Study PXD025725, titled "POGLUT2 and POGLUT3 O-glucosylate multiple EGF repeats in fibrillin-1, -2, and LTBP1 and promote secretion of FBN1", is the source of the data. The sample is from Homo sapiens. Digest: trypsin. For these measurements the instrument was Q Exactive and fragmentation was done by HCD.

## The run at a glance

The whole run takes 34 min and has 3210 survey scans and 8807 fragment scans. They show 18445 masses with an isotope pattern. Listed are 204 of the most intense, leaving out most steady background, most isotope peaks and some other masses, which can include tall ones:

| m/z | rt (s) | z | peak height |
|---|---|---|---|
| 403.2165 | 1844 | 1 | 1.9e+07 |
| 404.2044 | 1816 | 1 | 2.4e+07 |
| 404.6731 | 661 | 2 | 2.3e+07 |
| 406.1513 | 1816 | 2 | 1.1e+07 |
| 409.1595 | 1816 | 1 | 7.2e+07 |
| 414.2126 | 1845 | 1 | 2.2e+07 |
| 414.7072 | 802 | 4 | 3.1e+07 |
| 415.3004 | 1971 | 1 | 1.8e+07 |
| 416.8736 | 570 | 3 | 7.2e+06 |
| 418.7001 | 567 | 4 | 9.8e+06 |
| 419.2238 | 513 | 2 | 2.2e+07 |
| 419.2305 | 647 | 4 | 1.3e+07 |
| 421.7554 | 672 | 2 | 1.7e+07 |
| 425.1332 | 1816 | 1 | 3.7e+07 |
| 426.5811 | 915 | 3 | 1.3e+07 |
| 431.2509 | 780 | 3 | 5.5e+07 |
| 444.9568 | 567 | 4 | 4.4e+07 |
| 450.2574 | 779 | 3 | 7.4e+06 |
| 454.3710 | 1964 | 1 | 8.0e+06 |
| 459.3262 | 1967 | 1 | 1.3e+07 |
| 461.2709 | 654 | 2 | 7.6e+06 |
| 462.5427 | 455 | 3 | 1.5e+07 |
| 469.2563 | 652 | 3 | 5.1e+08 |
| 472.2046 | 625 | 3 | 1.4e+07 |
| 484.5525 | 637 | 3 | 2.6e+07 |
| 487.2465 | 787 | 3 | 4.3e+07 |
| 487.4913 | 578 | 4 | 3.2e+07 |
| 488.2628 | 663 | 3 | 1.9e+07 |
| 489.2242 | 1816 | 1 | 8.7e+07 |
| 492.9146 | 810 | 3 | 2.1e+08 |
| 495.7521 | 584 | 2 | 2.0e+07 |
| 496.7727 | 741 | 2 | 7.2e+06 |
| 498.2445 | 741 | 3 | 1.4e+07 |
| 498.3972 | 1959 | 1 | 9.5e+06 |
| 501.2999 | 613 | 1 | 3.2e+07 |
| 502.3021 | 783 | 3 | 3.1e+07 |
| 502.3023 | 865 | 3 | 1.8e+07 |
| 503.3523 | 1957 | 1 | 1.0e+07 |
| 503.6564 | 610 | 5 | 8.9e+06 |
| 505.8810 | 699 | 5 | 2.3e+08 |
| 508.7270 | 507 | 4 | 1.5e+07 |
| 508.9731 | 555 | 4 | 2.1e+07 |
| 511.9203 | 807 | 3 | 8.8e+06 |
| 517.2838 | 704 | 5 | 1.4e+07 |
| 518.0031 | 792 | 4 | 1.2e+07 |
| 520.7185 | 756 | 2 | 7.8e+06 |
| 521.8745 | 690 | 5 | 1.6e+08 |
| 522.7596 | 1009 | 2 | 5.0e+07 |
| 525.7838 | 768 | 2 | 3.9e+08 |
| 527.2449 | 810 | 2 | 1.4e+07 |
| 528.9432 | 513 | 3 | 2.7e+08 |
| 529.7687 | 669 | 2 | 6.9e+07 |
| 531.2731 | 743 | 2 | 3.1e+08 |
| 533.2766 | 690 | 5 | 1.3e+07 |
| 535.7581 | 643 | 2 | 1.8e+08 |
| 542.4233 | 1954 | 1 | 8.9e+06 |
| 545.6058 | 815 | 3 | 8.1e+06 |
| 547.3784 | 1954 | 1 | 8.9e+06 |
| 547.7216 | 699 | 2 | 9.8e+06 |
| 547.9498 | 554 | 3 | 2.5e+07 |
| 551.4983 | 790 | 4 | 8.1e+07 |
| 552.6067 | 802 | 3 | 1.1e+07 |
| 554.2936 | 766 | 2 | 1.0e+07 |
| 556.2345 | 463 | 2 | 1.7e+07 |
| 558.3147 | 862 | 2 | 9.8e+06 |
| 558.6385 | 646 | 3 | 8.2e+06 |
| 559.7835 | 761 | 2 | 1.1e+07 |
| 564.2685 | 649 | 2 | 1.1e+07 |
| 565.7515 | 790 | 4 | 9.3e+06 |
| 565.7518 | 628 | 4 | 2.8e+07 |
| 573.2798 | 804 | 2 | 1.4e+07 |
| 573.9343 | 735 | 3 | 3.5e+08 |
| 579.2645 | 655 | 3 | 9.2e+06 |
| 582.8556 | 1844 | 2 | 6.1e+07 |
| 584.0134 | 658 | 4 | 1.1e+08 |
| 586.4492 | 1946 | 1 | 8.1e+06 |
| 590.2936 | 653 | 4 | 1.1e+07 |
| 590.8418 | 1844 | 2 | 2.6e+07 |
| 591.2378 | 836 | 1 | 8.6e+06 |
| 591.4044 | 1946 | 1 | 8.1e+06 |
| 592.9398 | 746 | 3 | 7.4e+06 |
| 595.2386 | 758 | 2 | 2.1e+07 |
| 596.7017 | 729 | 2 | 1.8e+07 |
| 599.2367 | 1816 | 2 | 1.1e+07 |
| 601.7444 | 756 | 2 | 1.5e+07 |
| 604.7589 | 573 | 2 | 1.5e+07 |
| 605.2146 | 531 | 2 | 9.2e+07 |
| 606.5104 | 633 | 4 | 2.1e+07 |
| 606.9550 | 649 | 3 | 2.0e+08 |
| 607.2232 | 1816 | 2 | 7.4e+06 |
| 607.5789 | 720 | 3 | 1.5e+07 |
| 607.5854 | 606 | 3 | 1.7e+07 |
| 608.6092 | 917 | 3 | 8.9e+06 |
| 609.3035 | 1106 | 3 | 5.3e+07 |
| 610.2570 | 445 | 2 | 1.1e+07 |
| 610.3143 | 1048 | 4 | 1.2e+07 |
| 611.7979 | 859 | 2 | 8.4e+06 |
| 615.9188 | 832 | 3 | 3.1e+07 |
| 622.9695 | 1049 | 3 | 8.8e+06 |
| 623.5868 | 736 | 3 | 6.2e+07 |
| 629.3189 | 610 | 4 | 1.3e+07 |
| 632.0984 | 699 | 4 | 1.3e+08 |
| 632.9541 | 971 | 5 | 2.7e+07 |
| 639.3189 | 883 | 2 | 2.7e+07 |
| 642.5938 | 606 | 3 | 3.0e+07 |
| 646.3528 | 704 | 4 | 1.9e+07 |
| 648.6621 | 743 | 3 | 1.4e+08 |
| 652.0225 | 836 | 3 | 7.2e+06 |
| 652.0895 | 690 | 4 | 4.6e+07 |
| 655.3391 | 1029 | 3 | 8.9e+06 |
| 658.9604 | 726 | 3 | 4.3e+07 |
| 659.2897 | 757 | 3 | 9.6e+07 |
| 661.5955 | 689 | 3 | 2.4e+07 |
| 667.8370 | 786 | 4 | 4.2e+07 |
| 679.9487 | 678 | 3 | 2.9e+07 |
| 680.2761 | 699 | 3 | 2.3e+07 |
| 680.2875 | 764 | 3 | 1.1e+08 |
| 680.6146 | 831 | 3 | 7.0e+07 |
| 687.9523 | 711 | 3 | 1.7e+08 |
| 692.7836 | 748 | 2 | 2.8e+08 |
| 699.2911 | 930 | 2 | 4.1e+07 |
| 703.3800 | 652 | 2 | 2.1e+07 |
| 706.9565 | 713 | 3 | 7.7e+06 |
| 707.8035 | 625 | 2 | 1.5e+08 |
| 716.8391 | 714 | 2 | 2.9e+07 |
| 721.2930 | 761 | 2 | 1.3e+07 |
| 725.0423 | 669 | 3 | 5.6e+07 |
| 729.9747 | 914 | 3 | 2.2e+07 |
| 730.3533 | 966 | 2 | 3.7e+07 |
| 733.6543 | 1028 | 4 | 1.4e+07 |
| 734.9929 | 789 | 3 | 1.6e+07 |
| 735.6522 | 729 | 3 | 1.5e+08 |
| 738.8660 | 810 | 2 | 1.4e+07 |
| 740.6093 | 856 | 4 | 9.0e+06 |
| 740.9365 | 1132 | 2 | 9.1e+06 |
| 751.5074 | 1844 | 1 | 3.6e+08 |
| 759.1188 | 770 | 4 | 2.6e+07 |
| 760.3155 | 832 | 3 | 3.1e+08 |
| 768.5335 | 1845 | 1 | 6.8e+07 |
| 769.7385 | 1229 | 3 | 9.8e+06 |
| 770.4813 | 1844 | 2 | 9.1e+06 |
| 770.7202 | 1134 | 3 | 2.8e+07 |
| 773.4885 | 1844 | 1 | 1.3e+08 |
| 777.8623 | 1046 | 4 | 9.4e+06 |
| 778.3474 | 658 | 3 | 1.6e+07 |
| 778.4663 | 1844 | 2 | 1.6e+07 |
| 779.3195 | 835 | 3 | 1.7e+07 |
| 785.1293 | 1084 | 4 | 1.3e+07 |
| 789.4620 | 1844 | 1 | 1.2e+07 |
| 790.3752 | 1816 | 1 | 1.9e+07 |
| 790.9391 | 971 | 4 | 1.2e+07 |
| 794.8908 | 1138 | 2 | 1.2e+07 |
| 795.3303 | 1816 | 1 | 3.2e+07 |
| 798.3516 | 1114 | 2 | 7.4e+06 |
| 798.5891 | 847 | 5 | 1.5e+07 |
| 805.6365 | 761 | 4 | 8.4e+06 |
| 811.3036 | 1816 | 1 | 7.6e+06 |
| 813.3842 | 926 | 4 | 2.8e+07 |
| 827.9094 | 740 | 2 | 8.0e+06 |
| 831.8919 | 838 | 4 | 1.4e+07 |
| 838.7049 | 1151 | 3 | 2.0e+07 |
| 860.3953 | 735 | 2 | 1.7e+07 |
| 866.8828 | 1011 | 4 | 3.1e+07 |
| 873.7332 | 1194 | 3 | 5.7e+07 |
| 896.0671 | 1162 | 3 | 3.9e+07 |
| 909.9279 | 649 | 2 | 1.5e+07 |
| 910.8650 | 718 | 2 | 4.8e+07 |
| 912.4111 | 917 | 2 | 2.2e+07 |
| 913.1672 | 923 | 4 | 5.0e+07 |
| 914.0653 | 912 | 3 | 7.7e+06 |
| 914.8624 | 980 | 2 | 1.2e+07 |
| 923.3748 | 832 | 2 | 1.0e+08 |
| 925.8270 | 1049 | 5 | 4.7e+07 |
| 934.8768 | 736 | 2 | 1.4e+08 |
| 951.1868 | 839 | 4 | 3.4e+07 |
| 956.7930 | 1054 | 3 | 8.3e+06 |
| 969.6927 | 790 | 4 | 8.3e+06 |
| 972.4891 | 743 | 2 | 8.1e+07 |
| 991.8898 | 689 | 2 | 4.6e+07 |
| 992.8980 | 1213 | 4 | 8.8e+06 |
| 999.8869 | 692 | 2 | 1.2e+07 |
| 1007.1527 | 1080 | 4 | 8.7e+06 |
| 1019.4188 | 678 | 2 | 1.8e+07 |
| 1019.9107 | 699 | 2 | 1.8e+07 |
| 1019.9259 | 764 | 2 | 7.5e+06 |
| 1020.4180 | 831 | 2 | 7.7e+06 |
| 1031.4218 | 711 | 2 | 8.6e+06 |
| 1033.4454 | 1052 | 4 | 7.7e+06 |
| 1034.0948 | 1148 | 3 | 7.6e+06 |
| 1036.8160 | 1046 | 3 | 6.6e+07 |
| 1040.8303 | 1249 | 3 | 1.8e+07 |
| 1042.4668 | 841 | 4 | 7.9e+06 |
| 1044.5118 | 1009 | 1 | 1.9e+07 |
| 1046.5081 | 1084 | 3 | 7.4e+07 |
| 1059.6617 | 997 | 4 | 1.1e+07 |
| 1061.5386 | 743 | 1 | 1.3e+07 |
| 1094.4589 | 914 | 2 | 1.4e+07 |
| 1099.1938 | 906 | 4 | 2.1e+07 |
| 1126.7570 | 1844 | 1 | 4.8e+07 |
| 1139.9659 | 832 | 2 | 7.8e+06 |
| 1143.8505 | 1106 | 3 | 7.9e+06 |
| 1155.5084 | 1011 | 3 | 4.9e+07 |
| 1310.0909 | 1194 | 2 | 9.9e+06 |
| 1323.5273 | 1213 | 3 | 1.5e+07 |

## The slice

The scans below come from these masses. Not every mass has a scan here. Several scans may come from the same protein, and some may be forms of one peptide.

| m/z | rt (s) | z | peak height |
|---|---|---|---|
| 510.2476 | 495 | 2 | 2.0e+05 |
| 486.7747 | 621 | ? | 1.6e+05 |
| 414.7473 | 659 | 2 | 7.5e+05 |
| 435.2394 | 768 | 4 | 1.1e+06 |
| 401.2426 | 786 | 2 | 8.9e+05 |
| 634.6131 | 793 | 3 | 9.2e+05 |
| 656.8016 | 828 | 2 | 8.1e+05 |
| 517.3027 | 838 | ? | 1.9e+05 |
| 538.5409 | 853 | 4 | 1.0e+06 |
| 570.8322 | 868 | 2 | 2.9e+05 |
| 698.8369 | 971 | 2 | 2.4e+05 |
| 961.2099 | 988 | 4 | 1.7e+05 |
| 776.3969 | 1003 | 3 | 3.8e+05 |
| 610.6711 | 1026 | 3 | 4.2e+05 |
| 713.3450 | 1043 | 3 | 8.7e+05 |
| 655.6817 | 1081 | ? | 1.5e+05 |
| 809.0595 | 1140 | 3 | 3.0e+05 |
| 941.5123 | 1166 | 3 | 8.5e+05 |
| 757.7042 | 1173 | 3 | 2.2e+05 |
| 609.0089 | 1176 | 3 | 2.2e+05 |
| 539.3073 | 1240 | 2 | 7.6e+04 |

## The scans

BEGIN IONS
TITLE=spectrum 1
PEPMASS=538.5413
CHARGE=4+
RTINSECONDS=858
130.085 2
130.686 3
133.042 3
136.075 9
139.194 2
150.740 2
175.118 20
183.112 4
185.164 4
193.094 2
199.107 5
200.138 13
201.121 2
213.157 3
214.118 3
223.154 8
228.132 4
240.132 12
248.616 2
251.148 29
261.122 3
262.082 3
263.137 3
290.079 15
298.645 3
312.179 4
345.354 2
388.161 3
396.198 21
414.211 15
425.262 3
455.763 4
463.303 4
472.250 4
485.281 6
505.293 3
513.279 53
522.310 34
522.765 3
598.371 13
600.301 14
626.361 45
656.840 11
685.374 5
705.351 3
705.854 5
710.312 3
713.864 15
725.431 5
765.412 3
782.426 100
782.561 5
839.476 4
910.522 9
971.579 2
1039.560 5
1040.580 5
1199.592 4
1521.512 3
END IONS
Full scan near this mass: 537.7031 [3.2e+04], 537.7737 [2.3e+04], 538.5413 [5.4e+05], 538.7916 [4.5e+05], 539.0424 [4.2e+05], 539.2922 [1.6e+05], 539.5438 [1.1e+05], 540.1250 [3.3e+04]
Peptide: HLYVLVNLC[Carbamidomethyl]EKPYPLHR (prob. 99%)
Assignments:
y(6) 782.43
b(4) 513.28
b(5) 626.36
y(4) 522.31
b(2) 251.15
b(3)-18 396.20
y(1) 175.12
b(3) 414.21
internal-C[Carbamidomethyl]E 290.08
y(11)(2+) 713.86
y(9)(2+) 600.30
a(5) 598.37
internal-NL-28 200.14
y(10)(2+) 656.84
immonium Y 136.08
y(7) 910.52
a(2) 223.15
a(4) 485.28
b(6) 725.43
y(8) 1039.56
y(5) 685.37
internal-NL 228.13
y(7)(2+) 455.76
y(2) 312.18
b(7) 839.48
y(9) 1199.59
internal-VL-28 185.16
y(3) 425.26
internal-NLC[Carbamidomethyl] 388.16
internal-C[Carbamidomethyl]E-28 262.08
internal-PY 261.12
internal-YV 263.14
immonium C(cam) 133.04
internal-VL 213.16
internal-VN 214.12
y(11)-17(2+) 705.35

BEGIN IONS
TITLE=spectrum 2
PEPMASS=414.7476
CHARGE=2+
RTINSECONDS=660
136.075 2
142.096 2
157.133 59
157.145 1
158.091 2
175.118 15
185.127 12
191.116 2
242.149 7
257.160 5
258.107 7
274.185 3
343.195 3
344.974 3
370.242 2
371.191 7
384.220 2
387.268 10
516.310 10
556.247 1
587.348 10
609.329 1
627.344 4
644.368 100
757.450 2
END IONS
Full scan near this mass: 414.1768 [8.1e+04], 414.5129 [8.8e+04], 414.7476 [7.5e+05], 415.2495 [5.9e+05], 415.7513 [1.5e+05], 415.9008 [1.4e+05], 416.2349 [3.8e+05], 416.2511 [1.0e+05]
Peptide: ALGAEIVR (prob. 99%)
Assignments:
y(6) 644.37
a(2) 157.13
y(1) 175.12
b(2) 185.13
y(3) 387.27
y(4) 516.31
y(5) 587.35
internal-GAE 258.11
b(3) 242.15
internal-LGAE 371.19
y(2)-17 257.16
y(6)-17 627.34
y(2) 274.19
y(7) 757.45
y(1)-17 158.09
y(3)-17 370.24

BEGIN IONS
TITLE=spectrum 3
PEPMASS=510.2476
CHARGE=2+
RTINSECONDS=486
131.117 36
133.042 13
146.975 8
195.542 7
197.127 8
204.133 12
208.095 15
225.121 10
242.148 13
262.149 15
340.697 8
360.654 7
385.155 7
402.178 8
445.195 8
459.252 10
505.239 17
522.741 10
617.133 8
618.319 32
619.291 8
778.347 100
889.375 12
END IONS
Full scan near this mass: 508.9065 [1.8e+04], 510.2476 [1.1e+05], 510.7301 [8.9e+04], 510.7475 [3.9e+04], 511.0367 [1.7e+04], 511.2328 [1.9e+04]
Peptide: LQC[Carbamidomethyl]LNESR (prob. 99%)
Assignments:
y(6) 778.35
y(5) 618.32
y(4) 505.24
y(2) 262.15
immonium C(cam) 133.04
b(2) 242.15
y(7)-17 889.38
b(2)-17 225.12
y(7)-17(2+) 445.20
b(3) 402.18
b(3)-17 385.16

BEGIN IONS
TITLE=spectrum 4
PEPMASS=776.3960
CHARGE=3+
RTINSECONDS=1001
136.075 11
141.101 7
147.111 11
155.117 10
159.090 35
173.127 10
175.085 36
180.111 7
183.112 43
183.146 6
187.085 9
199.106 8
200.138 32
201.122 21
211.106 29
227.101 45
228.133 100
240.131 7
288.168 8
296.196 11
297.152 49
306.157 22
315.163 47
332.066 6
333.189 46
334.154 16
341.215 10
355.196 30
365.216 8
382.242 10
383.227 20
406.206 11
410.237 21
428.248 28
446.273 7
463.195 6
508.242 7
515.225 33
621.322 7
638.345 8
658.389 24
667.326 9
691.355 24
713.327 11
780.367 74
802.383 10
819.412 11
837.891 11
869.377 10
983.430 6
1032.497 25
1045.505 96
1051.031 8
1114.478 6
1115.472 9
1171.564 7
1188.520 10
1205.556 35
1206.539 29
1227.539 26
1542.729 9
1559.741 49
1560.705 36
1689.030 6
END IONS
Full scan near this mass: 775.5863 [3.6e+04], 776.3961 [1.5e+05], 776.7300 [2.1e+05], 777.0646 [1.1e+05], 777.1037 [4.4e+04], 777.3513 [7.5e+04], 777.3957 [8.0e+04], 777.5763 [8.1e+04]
Peptide: LNSLLNIPEKC[Carbamidomethyl]PEQGGMIWK (prob. 99%)
Assignments:
b(2) 228.13
y(9) 1045.51
y(13)(2+) 780.37
b(3)-18 297.15
y(13) 1559.74
b(3) 315.16
y(2) 333.19
internal-PE 227.10
internal-SL-18 183.11
immonium W 159.09
internal-PEKC[Carbamidomethyl] 515.23
a(2) 200.14
internal-PEK 355.20
b(2)-17 211.11
b(4) 428.25
y(6) 691.36
internal-SL 201.12
b(4)-18 410.24
y(7) 819.41
y(1) 147.11
internal-SL-28 173.13
y(7)-17 802.38
y(10)-17 1188.52
internal-LLN 341.22
y(11)(2+) 667.33
b(6)-17 638.35
internal-PE-28 199.11
y(3) 446.27

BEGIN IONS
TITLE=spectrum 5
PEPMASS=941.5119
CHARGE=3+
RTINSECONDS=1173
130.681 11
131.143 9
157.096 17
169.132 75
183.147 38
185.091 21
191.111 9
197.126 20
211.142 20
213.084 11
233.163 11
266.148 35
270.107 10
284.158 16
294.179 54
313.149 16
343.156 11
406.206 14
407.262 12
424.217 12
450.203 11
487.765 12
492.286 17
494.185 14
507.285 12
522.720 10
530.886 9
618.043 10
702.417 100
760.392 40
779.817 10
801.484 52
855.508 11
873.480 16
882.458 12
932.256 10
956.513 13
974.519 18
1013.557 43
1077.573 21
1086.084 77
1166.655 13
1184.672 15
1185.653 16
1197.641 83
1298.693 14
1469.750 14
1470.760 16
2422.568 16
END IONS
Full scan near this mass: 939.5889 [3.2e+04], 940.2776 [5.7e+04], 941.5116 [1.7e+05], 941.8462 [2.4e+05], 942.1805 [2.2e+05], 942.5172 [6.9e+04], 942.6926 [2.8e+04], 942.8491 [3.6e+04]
Peptide: ASSPVPLPPVTHLDLTPSPDVPLTIMK (prob. 90%)
Assignments:
y(6) 702.42
y(11) 1197.64
y(20)(2+) 1086.08
internal-PV-28 169.13
y(5)-18(2+) 294.18
y(7) 801.48
y(9) 1013.56
internal-PL-28 183.15
internal-SPV-18 266.15
y(20)-17(2+) 1077.57
internal-SP 185.09
internal-PL 211.14
internal-PV 197.13
internal-SP-28 157.10
y(4) 492.29
internal-SPV 284.16
y(12) 1298.69
internal-PVPL 407.26
y(9)(2+) 507.29
b(5)-18 424.22
internal-PD 213.08
b(4) 343.16

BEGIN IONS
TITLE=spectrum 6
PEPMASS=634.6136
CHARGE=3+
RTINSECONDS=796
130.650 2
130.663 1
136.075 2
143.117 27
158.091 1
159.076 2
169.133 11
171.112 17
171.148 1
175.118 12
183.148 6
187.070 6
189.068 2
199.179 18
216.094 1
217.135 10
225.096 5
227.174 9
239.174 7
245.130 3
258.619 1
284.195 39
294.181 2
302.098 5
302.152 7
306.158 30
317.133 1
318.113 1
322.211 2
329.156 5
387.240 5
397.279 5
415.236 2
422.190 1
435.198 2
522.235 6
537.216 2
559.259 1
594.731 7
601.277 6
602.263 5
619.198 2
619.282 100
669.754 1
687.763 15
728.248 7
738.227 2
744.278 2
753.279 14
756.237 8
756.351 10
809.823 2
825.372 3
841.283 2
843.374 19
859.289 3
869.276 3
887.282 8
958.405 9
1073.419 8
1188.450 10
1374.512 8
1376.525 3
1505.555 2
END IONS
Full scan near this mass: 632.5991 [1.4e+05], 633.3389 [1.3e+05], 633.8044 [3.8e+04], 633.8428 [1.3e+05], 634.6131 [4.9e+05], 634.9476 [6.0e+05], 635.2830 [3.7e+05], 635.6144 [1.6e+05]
Peptide: GIIIMGEDDDSHPSEMR (prob. 99%)
Assignments:
y(5) 619.28
b(3) 284.20
y(2) 306.16
a(2) 143.12
y(7) 843.37
internal-II-28 199.18
b(2) 171.11
y(12)(2+) 687.76
y(13)(2+) 753.28
y(1) 175.12
y(10) 1188.45
internal-IM-28 217.14
internal-II 227.17
y(8) 958.41
y(9) 1073.42
y(12) 1374.51
internal-IMG 302.15
y(10)(2+) 594.73
internal-GE 187.07
y(4) 522.24
y(5)-18 601.28
internal-SH 225.10
internal-GED 302.10
b(4) 397.28
internal-IM 245.13
internal-IIMG 415.24
internal-MG 189.07
y(14)(2+) 809.82
internal-GE-28 159.08
y(13) 1505.56
y(9)(2+) 537.22
y(13)-18(2+) 744.28
y(3) 435.20
y(7)(2+) 422.19
y(1)-17 158.09

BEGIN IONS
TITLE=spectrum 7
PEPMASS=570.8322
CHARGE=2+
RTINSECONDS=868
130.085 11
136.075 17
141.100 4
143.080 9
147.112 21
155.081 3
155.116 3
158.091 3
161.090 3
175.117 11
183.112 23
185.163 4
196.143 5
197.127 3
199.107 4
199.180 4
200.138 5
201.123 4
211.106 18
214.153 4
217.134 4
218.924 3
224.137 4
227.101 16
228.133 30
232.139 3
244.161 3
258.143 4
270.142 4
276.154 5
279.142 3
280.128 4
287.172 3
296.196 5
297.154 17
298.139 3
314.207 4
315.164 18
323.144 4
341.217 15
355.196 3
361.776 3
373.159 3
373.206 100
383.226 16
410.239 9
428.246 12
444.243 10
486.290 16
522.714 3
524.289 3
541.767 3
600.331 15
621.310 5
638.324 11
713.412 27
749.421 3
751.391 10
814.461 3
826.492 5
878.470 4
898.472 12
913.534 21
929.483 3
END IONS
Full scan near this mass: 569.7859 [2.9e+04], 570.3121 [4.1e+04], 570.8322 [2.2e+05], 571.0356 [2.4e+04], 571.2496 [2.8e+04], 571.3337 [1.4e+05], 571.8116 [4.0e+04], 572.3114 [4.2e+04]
Against scan 4, this peptide measures about 1186.52 Da lighter. Recurring here: that scan's b(2), b(3), b(4) and y(1).
Peptide: LNSLLNIPEK (prob. 99%)
Assignments:
y(3) 373.21
b(2) 228.13
y(6) 713.41
internal-SL-18 183.11
y(8) 913.53
y(1) 147.11
b(3) 315.16
b(2)-17 211.11
b(3)-18 297.15
internal-PE 227.10
y(4) 486.29
internal-LLN 341.22
y(5) 600.33
b(4) 428.25
y(1)-17 130.09
b(4)-18 410.24
internal-SLL-18 296.20
y(7) 826.49
y(2) 276.15
a(2) 200.14
y(2)-18 258.14
internal-SLL 314.21
internal-SL 201.12
internal-PE-28 199.11
b(3)-17 298.14
y(3)-18 355.20
a(3) 287.17

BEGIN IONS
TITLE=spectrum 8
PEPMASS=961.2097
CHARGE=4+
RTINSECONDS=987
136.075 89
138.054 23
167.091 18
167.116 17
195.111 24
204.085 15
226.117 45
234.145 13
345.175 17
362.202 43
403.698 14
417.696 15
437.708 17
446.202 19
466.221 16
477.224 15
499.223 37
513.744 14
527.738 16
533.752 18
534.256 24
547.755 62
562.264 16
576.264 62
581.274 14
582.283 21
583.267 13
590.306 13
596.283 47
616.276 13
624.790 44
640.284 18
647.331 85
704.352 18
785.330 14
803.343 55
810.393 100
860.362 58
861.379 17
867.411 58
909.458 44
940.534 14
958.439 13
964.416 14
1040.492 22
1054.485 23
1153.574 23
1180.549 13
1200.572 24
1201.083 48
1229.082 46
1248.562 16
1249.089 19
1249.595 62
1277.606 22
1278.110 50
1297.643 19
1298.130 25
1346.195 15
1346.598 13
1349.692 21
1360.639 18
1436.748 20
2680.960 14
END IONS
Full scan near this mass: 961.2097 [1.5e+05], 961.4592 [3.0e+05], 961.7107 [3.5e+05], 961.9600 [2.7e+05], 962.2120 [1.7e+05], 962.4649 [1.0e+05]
Peptide: YGPQYGHPPPPPPPPEYGPH[Carbamidomethyl]ADSPVLMVYGLDQSK (prob. 45%); alternatively YGPQYGHPPPPPPPPE[Carbamidomethyl]YGPHADSPVLMVYGLDQSK (prob. 10%); alternatively YGPQYGHPPPPPPPPEYGPHAD[Carbamidomethyl]SPVLMVYGLDQSK (prob. 5%); alternatively something unlisted (prob. 40%)
Localization is not certain.
Assignments (top candidate):
y(7) 810.39
immonium Y 136.08
y(6) 647.33
b(10)(2+) 547.76
b(7) 803.34
y(23)(2+)+i 1278.11
b(11)(2+) 596.28
y(22)(2+) 1229.08
internal-PQ 226.12
y(8) 909.46
y(3) 362.20
b(9)(2+) 499.22
internal-PP 195.11
y(10) 1153.57
y(23)(2+) 1277.61
y(9) 1040.49
y(12) 1349.69
y(13) 1436.75
b(4) 446.20
internal-PP-28 167.12
y(3)-17 345.18
y(4) 477.22
b(7)-18 785.33
y(21)(2+) 1180.55
y(2) 234.15
y(5) 590.31

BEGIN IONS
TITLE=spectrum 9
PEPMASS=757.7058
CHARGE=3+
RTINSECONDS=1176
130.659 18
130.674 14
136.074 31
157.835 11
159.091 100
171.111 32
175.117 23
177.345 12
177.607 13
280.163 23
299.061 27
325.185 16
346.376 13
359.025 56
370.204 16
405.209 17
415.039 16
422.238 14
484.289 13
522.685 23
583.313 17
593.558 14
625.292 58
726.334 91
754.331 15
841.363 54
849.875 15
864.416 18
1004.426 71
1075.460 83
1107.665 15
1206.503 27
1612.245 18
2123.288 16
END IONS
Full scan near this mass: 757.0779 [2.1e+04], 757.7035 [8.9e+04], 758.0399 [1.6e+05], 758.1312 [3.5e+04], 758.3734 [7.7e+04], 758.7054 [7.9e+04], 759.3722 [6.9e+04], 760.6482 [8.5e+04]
Peptide: VAIAGAPVTVWMAYDTGYTER (prob. 90%)
Assignments:
immonium W 159.09
y(6) 726.33
y(9) 1075.46
y(8) 1004.43
y(5) 625.29
y(7) 841.36
b(2) 171.11
immonium Y 136.07
y(10) 1206.50
y(1) 175.12
y(3) 405.21
internal-GAPV 325.19

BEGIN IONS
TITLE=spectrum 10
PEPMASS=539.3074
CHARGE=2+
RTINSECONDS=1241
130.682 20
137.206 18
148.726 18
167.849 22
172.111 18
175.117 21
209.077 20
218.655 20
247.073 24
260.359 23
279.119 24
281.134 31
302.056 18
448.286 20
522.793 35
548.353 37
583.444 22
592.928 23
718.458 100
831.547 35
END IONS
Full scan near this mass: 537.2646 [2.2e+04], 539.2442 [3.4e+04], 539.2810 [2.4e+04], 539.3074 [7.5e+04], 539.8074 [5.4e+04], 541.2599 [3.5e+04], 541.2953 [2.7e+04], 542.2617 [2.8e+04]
Peptide: MDLGLLFLR (prob. 99%)
Assignments:
y(6) 718.46
y(4) 548.35
y(7) 831.55
b(2) 247.07
y(1) 175.12

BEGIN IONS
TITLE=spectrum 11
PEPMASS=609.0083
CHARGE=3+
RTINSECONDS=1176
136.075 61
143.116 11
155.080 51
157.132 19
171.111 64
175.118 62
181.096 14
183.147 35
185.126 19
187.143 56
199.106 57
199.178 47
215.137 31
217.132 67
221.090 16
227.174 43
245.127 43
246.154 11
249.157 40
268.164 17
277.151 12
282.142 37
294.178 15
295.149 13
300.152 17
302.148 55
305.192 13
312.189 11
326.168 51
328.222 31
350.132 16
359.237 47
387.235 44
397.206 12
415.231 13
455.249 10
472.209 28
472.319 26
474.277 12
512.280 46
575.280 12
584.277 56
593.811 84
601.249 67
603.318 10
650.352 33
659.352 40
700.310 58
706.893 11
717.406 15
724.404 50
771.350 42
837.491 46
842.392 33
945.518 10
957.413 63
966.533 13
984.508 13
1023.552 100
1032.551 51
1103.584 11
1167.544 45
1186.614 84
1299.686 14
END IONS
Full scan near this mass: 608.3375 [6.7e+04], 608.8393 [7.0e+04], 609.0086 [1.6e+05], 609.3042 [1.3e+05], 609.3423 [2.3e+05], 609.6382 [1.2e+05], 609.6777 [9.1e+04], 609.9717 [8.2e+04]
Peptide: TPTLILYGELDHILAR (prob. 99%)
Assignments:
y(9) 1023.55
y(10) 1186.61
y(10)(2+) 593.81
a(2) 171.11
y(1) 175.12
immonium Y 136.08
b(2) 199.11
y(6) 724.40
y(3) 359.24
y(7) 837.49
y(9)(2+) 512.28
b(3)-18 282.14
y(11)(2+) 650.35
internal-TLI 328.22
y(4) 472.32
b(3) 300.15
internal-YGE 350.13
internal-PTL-18 294.18
y(11) 1299.69
b(2)-18 181.10
y(5)(2+) 305.19
y(8) 966.53
y(2) 246.15
y(12)(2+) 706.89
internal-PTL 312.19

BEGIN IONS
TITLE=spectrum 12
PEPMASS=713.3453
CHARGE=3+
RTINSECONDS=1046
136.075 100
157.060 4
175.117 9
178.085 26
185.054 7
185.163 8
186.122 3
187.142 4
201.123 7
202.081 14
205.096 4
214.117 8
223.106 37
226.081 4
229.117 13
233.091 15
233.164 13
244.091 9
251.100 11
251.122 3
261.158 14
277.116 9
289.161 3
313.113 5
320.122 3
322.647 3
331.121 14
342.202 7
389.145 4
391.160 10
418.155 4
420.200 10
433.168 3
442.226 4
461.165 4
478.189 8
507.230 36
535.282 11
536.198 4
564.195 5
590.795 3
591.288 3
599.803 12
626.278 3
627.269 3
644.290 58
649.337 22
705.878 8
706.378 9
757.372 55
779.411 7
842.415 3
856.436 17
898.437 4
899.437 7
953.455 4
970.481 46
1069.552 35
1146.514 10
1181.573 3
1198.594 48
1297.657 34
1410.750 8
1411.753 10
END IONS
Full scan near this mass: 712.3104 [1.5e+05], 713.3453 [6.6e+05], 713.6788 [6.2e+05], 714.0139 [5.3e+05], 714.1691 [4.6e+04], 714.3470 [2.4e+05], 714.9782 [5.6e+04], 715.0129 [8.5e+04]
Peptide: YSSNEFIVEVNVLHSMNR (prob. 99%)
Assignments:
immonium Y 136.08
y(5) 644.29
y(6) 757.37
y(10) 1198.59
y(8) 970.48
a(2) 223.11
y(4) 507.23
y(9) 1069.55
y(11) 1297.66
y(11)(2+) 649.34
y(7) 856.44
b(2)-18 233.09
internal-FI 261.16
internal-SN 202.08
internal-SNE 331.12
internal-VE 229.12
internal-FI-28 233.16
y(10)(2+) 599.80
y(9)(2+) 535.28
b(2) 251.10
y(12)+i 1411.75
internal-NEF 391.16
y(3) 420.20
internal-NE 244.09
y(1) 175.12
internal-EF 277.12
y(12)(2+)+i 706.38
internal-VN 214.12
internal-SNEF 478.19
y(12) 1410.75
y(12)(2+) 705.88
internal-IVE 342.20
y(13)(2+) 779.41
internal-VE-28 201.12
internal-SNE-18 313.11
b(5)-17 564.20
internal-VEVN 442.23
y(8)-17 953.46
internal-SSNE 418.16
internal-NE-18 226.08
b(3)-18 320.12
internal-VN-28 186.12
y(5)(2+) 322.65
y(10)-17 1181.57
y(5)-17 627.27
y(10)-17(2+) 591.29
y(5)-18 626.28
y(2) 289.16
y(10)-18(2+) 590.80

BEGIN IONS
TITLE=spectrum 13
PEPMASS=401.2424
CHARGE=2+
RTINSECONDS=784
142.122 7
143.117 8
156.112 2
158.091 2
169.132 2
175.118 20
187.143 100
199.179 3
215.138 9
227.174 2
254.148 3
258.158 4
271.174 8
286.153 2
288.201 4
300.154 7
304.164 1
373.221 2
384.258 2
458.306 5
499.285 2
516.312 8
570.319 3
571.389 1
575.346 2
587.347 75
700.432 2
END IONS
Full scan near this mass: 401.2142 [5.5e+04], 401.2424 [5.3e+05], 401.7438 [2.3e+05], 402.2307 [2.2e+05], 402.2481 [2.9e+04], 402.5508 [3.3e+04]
Peptide: TIADIIR (prob. 90%)
Assignments:
a(2) 187.14
y(5) 587.35
y(1) 175.12
b(2) 215.14
y(2)-17 271.17
y(4) 516.31
internal-IAD 300.15
y(2) 288.20
internal-II-28 199.18
y(5)-17 570.32
y(1)-17 158.09
y(3)-17 384.26
y(6) 700.43
internal-II 227.17
y(4)-17 499.29

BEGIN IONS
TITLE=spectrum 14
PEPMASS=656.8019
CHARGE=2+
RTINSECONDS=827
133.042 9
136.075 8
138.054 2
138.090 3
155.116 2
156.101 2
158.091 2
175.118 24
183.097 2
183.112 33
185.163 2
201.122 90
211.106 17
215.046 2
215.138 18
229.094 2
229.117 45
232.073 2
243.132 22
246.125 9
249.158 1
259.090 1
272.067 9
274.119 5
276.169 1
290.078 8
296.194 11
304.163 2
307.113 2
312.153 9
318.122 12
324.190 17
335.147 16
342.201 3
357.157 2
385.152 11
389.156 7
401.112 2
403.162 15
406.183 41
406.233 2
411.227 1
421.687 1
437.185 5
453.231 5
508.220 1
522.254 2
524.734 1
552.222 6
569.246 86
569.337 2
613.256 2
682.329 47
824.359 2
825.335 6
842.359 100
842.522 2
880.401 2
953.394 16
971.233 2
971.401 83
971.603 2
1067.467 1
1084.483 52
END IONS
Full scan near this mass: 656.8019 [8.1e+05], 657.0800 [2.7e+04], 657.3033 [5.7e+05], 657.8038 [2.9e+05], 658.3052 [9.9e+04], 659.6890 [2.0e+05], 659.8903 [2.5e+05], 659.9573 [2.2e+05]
Peptide: EVIEC[Carbamidomethyl]LYAC[Carbamidomethyl]R (prob. 99%)
Assignments:
y(6) 842.36
a(2) 201.12
y(4) 569.25
y(7) 971.40
y(8) 1084.48
y(5) 682.33
b(2) 229.12
y(3) 406.18
y(1) 175.12
internal-IE 243.13
internal-IE-28 215.14
b(2)-18 211.11
b(3)-18 324.19
y(2) 335.15
y(7)-18 953.39
internal-IEC[Carbamidomethyl] 403.16
y(2)-17 318.12
internal-IEC[Carbamidomethyl]-18 385.15
internal-C[Carbamidomethyl]L-28 246.13
internal-EC[Carbamidomethyl]-18 272.07
immonium C(cam) 133.04
internal-EC[Carbamidomethyl] 290.08
immonium Y 136.08
y(3)-17 389.16
y(6)-17 825.34
y(4)-17 552.22
internal-C[Carbamidomethyl]L 274.12
internal-C[Carbamidomethyl]LY 437.19
b(4)-18 453.23
b(3) 342.20
internal-AC[Carbamidomethyl] 232.07
y(1)-17 158.09
b(5)-18 613.26
y(8)-17 1067.47
internal-C[Carbamidomethyl]LYA 508.22
y(6)(2+) 421.69

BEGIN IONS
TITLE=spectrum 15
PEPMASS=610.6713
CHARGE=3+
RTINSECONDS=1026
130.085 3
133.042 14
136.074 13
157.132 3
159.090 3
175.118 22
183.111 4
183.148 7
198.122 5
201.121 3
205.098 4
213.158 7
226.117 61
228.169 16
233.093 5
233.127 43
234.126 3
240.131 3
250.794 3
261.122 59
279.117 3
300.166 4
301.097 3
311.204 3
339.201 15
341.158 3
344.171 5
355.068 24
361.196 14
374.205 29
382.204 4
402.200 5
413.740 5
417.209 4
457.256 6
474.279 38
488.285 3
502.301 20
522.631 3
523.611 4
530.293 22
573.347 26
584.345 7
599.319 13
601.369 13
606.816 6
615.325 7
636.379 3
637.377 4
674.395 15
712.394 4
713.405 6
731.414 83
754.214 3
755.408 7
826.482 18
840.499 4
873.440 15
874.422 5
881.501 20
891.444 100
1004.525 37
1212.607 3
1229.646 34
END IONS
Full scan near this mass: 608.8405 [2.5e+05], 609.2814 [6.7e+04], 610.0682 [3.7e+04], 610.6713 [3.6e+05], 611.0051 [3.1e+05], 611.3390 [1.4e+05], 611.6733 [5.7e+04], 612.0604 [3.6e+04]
Peptide: VKPYLPQIC[Carbamidomethyl]GTVLWR (prob. 99%)
Assignments:
y(7) 891.44
y(6) 731.41
internal-PQ 226.12
internal-PY 261.12
internal-PY-28 233.13
y(3) 474.28
y(8) 1004.53
y(10) 1229.65
internal-PYL 374.21
y(4) 573.35
y(1) 175.12
internal-KPYL 502.30
b(7) 826.48
b(2) 228.17
internal-LPQ 339.20
y(5) 674.40
y(7)-18 873.44
y(2) 361.20
immonium C(cam) 133.04
b(5) 601.37
immonium Y 136.07
internal-PYLPQ 599.32
y(10)(2+) 615.33
b(5)-17 584.35
internal-VL 213.16
y(6)-18 713.41
y(10)-17(2+) 606.82
y(3)-17 457.26
y(2)-17 344.17
b(7)(2+) 413.74
internal-PQ-28 198.12
y(7)-17 874.42
internal-PYLPQI 712.39
internal-TV-18 183.11
y(10)-17 1212.61
internal-TV 201.12
b(4) 488.29
immonium W 159.09

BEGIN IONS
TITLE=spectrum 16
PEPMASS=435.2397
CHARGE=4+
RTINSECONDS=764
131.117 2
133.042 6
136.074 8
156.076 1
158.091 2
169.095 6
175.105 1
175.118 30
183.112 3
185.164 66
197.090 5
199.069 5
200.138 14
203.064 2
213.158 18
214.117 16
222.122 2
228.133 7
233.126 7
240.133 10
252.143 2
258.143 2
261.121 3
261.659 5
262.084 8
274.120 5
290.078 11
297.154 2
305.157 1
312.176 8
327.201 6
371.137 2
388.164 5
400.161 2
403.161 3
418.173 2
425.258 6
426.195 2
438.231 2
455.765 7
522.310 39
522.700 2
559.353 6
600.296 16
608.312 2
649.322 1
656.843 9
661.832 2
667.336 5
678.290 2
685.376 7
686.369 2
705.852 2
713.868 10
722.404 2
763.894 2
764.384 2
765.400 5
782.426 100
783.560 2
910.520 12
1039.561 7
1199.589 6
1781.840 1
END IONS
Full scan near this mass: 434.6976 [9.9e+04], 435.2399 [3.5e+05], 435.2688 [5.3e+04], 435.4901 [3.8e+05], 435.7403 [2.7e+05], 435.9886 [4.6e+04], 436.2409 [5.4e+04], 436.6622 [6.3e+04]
Against scan 1, the neutral mass is about 413.21 Da lighter. Recurring here: that scan's y(6), y(7), y(7)(2+), y(8), y(9), y(9)(2+), y(10)(2+) and y(11)(2+). Moved by the same mass: that scan's b(5) to 213.16 (b(2) here).
Peptide: VLVNLC[Carbamidomethyl]EKPYPLHR (prob. 99%)
Assignments:
y(6) 782.43
a(2) 185.16
y(4) 522.31
y(1) 175.12
b(2) 213.16
internal-VN 214.12
y(9)(2+) 600.30
internal-NL-28 200.14
y(7) 910.52
internal-C[Carbamidomethyl]E 290.08
internal-EK-18 240.13
y(11)(2+) 713.87
y(10)(2+) 656.84
immonium Y 136.07
y(2) 312.18
internal-C[Carbamidomethyl]E-28 262.08
y(8) 1039.56
y(5) 685.38
y(7)(2+) 455.77
internal-NL 228.13
internal-PY-28 233.13
internal-LVN 327.20
y(9) 1199.59
y(3) 425.26
immonium C(cam) 133.04
internal-NLC[Carbamidomethyl] 388.16
y(4)(2+) 261.66
internal-LC[Carbamidomethyl] 274.12
y(6)-17 765.40
internal-PY 261.12
internal-LC[Carbamidomethyl]E 403.16
internal-EK 258.14
internal-C[Carbamidomethyl]EK 418.17
y(1)-17 158.09
y(10)(3+) 438.23
internal-C[Carbamidomethyl]EK-18 400.16
internal-PYPLH 608.31

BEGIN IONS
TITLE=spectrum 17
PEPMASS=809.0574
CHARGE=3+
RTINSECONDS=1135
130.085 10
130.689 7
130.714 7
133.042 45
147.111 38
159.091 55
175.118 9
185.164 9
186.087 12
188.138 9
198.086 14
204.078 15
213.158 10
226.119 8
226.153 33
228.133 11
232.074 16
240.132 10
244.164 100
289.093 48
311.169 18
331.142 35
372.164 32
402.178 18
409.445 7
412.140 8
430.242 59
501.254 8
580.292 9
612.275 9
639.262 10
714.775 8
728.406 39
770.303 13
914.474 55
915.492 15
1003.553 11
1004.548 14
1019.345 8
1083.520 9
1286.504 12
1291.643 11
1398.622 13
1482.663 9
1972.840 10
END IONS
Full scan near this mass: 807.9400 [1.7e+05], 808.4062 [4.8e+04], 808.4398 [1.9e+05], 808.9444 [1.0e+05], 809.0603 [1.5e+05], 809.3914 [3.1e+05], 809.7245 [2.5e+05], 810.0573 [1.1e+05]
Peptide: IGC[Carbamidomethyl]AINLC[Carbamidomethyl]HNMNIWGQIWPK (prob. 90%)
Assignments:
y(2) 244.16
y(3) 430.24
immonium W 159.09
y(7) 914.47
internal-GC[Carbamidomethyl]A 289.09
immonium C(cam) 133.04
y(6) 728.41
y(1) 147.11
b(3) 331.14
y(2)-18 226.15
internal-WGQ 372.16
b(4) 402.18
internal-C[Carbamidomethyl]A 232.07
internal-C[Carbamidomethyl]A-28 204.08
internal-GQ 186.09
internal-IN 228.13
y(1)-17 130.09
b(6)-17 612.28
internal-C[Carbamidomethyl]HN 412.14

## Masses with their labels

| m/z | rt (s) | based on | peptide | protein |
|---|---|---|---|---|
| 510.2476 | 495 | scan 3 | LQC[Carbamidomethyl]LNESR | PITHD1 |
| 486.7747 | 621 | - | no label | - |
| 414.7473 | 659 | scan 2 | ALGAEIVR | CBS |
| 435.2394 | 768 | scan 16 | VLVNLC[Carbamidomethyl]EKPYPLHR | LGMN |
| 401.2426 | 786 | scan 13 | TIADIIR | - |
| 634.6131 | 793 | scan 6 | GIIIMGEDDDSHPSEMR | PITHD1 |
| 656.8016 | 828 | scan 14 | EVIEC[Carbamidomethyl]LYAC[Carbamidomethyl]R | CLSTN3 |
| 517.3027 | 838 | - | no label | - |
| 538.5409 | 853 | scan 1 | HLYVLVNLC[Carbamidomethyl]EKPYPLHR | LGMN |
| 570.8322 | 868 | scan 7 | LNSLLNIPEK | C1GALT1C1 |
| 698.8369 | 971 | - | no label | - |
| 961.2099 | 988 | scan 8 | YGPQYGHPPPPPPPPEYGPH[Carbamidomethyl]ADSPVLMVYGLDQSK (only a guess) | HNRNPL, if the peptide is right |
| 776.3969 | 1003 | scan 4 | LNSLLNIPEKC[Carbamidomethyl]PEQGGMIWK | C1GALT1C1 |
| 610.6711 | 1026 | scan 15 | VKPYLPQIC[Carbamidomethyl]GTVLWR | SF3B1 |
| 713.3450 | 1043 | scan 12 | YSSNEFIVEVNVLHSMNR | CLSTN3 |
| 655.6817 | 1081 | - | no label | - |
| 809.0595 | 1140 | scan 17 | IGC[Carbamidomethyl]AINLC[Carbamidomethyl]HNMNIWGQIWPK | CRISPLD1 |
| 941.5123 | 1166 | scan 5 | ASSPVPLPPVTHLDLTPSPDVPLTIMK | LGMN |
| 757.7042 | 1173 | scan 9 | VAIAGAPVTVWMAYDTGYTER | DPP9 |
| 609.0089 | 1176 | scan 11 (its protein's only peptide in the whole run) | TPTLILYGELDHILAR | ABHD14A (rests on one peptide) |
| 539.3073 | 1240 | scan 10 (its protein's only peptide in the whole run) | MDLGLLFLR | SEMA3E (rests on one peptide) |

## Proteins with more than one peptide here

- Scans 1, 5 and 16: 3 peptides of Legumain (LGMN, Q99538). These scans cover residues 290-316 and 404-420 of its 433 residues.
- Scans 3 and 6: 2 peptides of PITH domain-containing protein 1 (PITHD1, Q9GZP4). These scans cover residues 40-47 and 90-106 of its 211 residues.
- Scans 4 and 7: 2 peptides of C1GALT1-specific chaperone 1 (C1GALT1C1, Q96EU7). These scans cover residues 197-216 of its 318 residues.
- Scans 12 and 14: 2 peptides of Calsyntenin-3 (CLSTN3, Q9BQT9). These scans cover residues 541-550 and 789-806 of its 956 residues.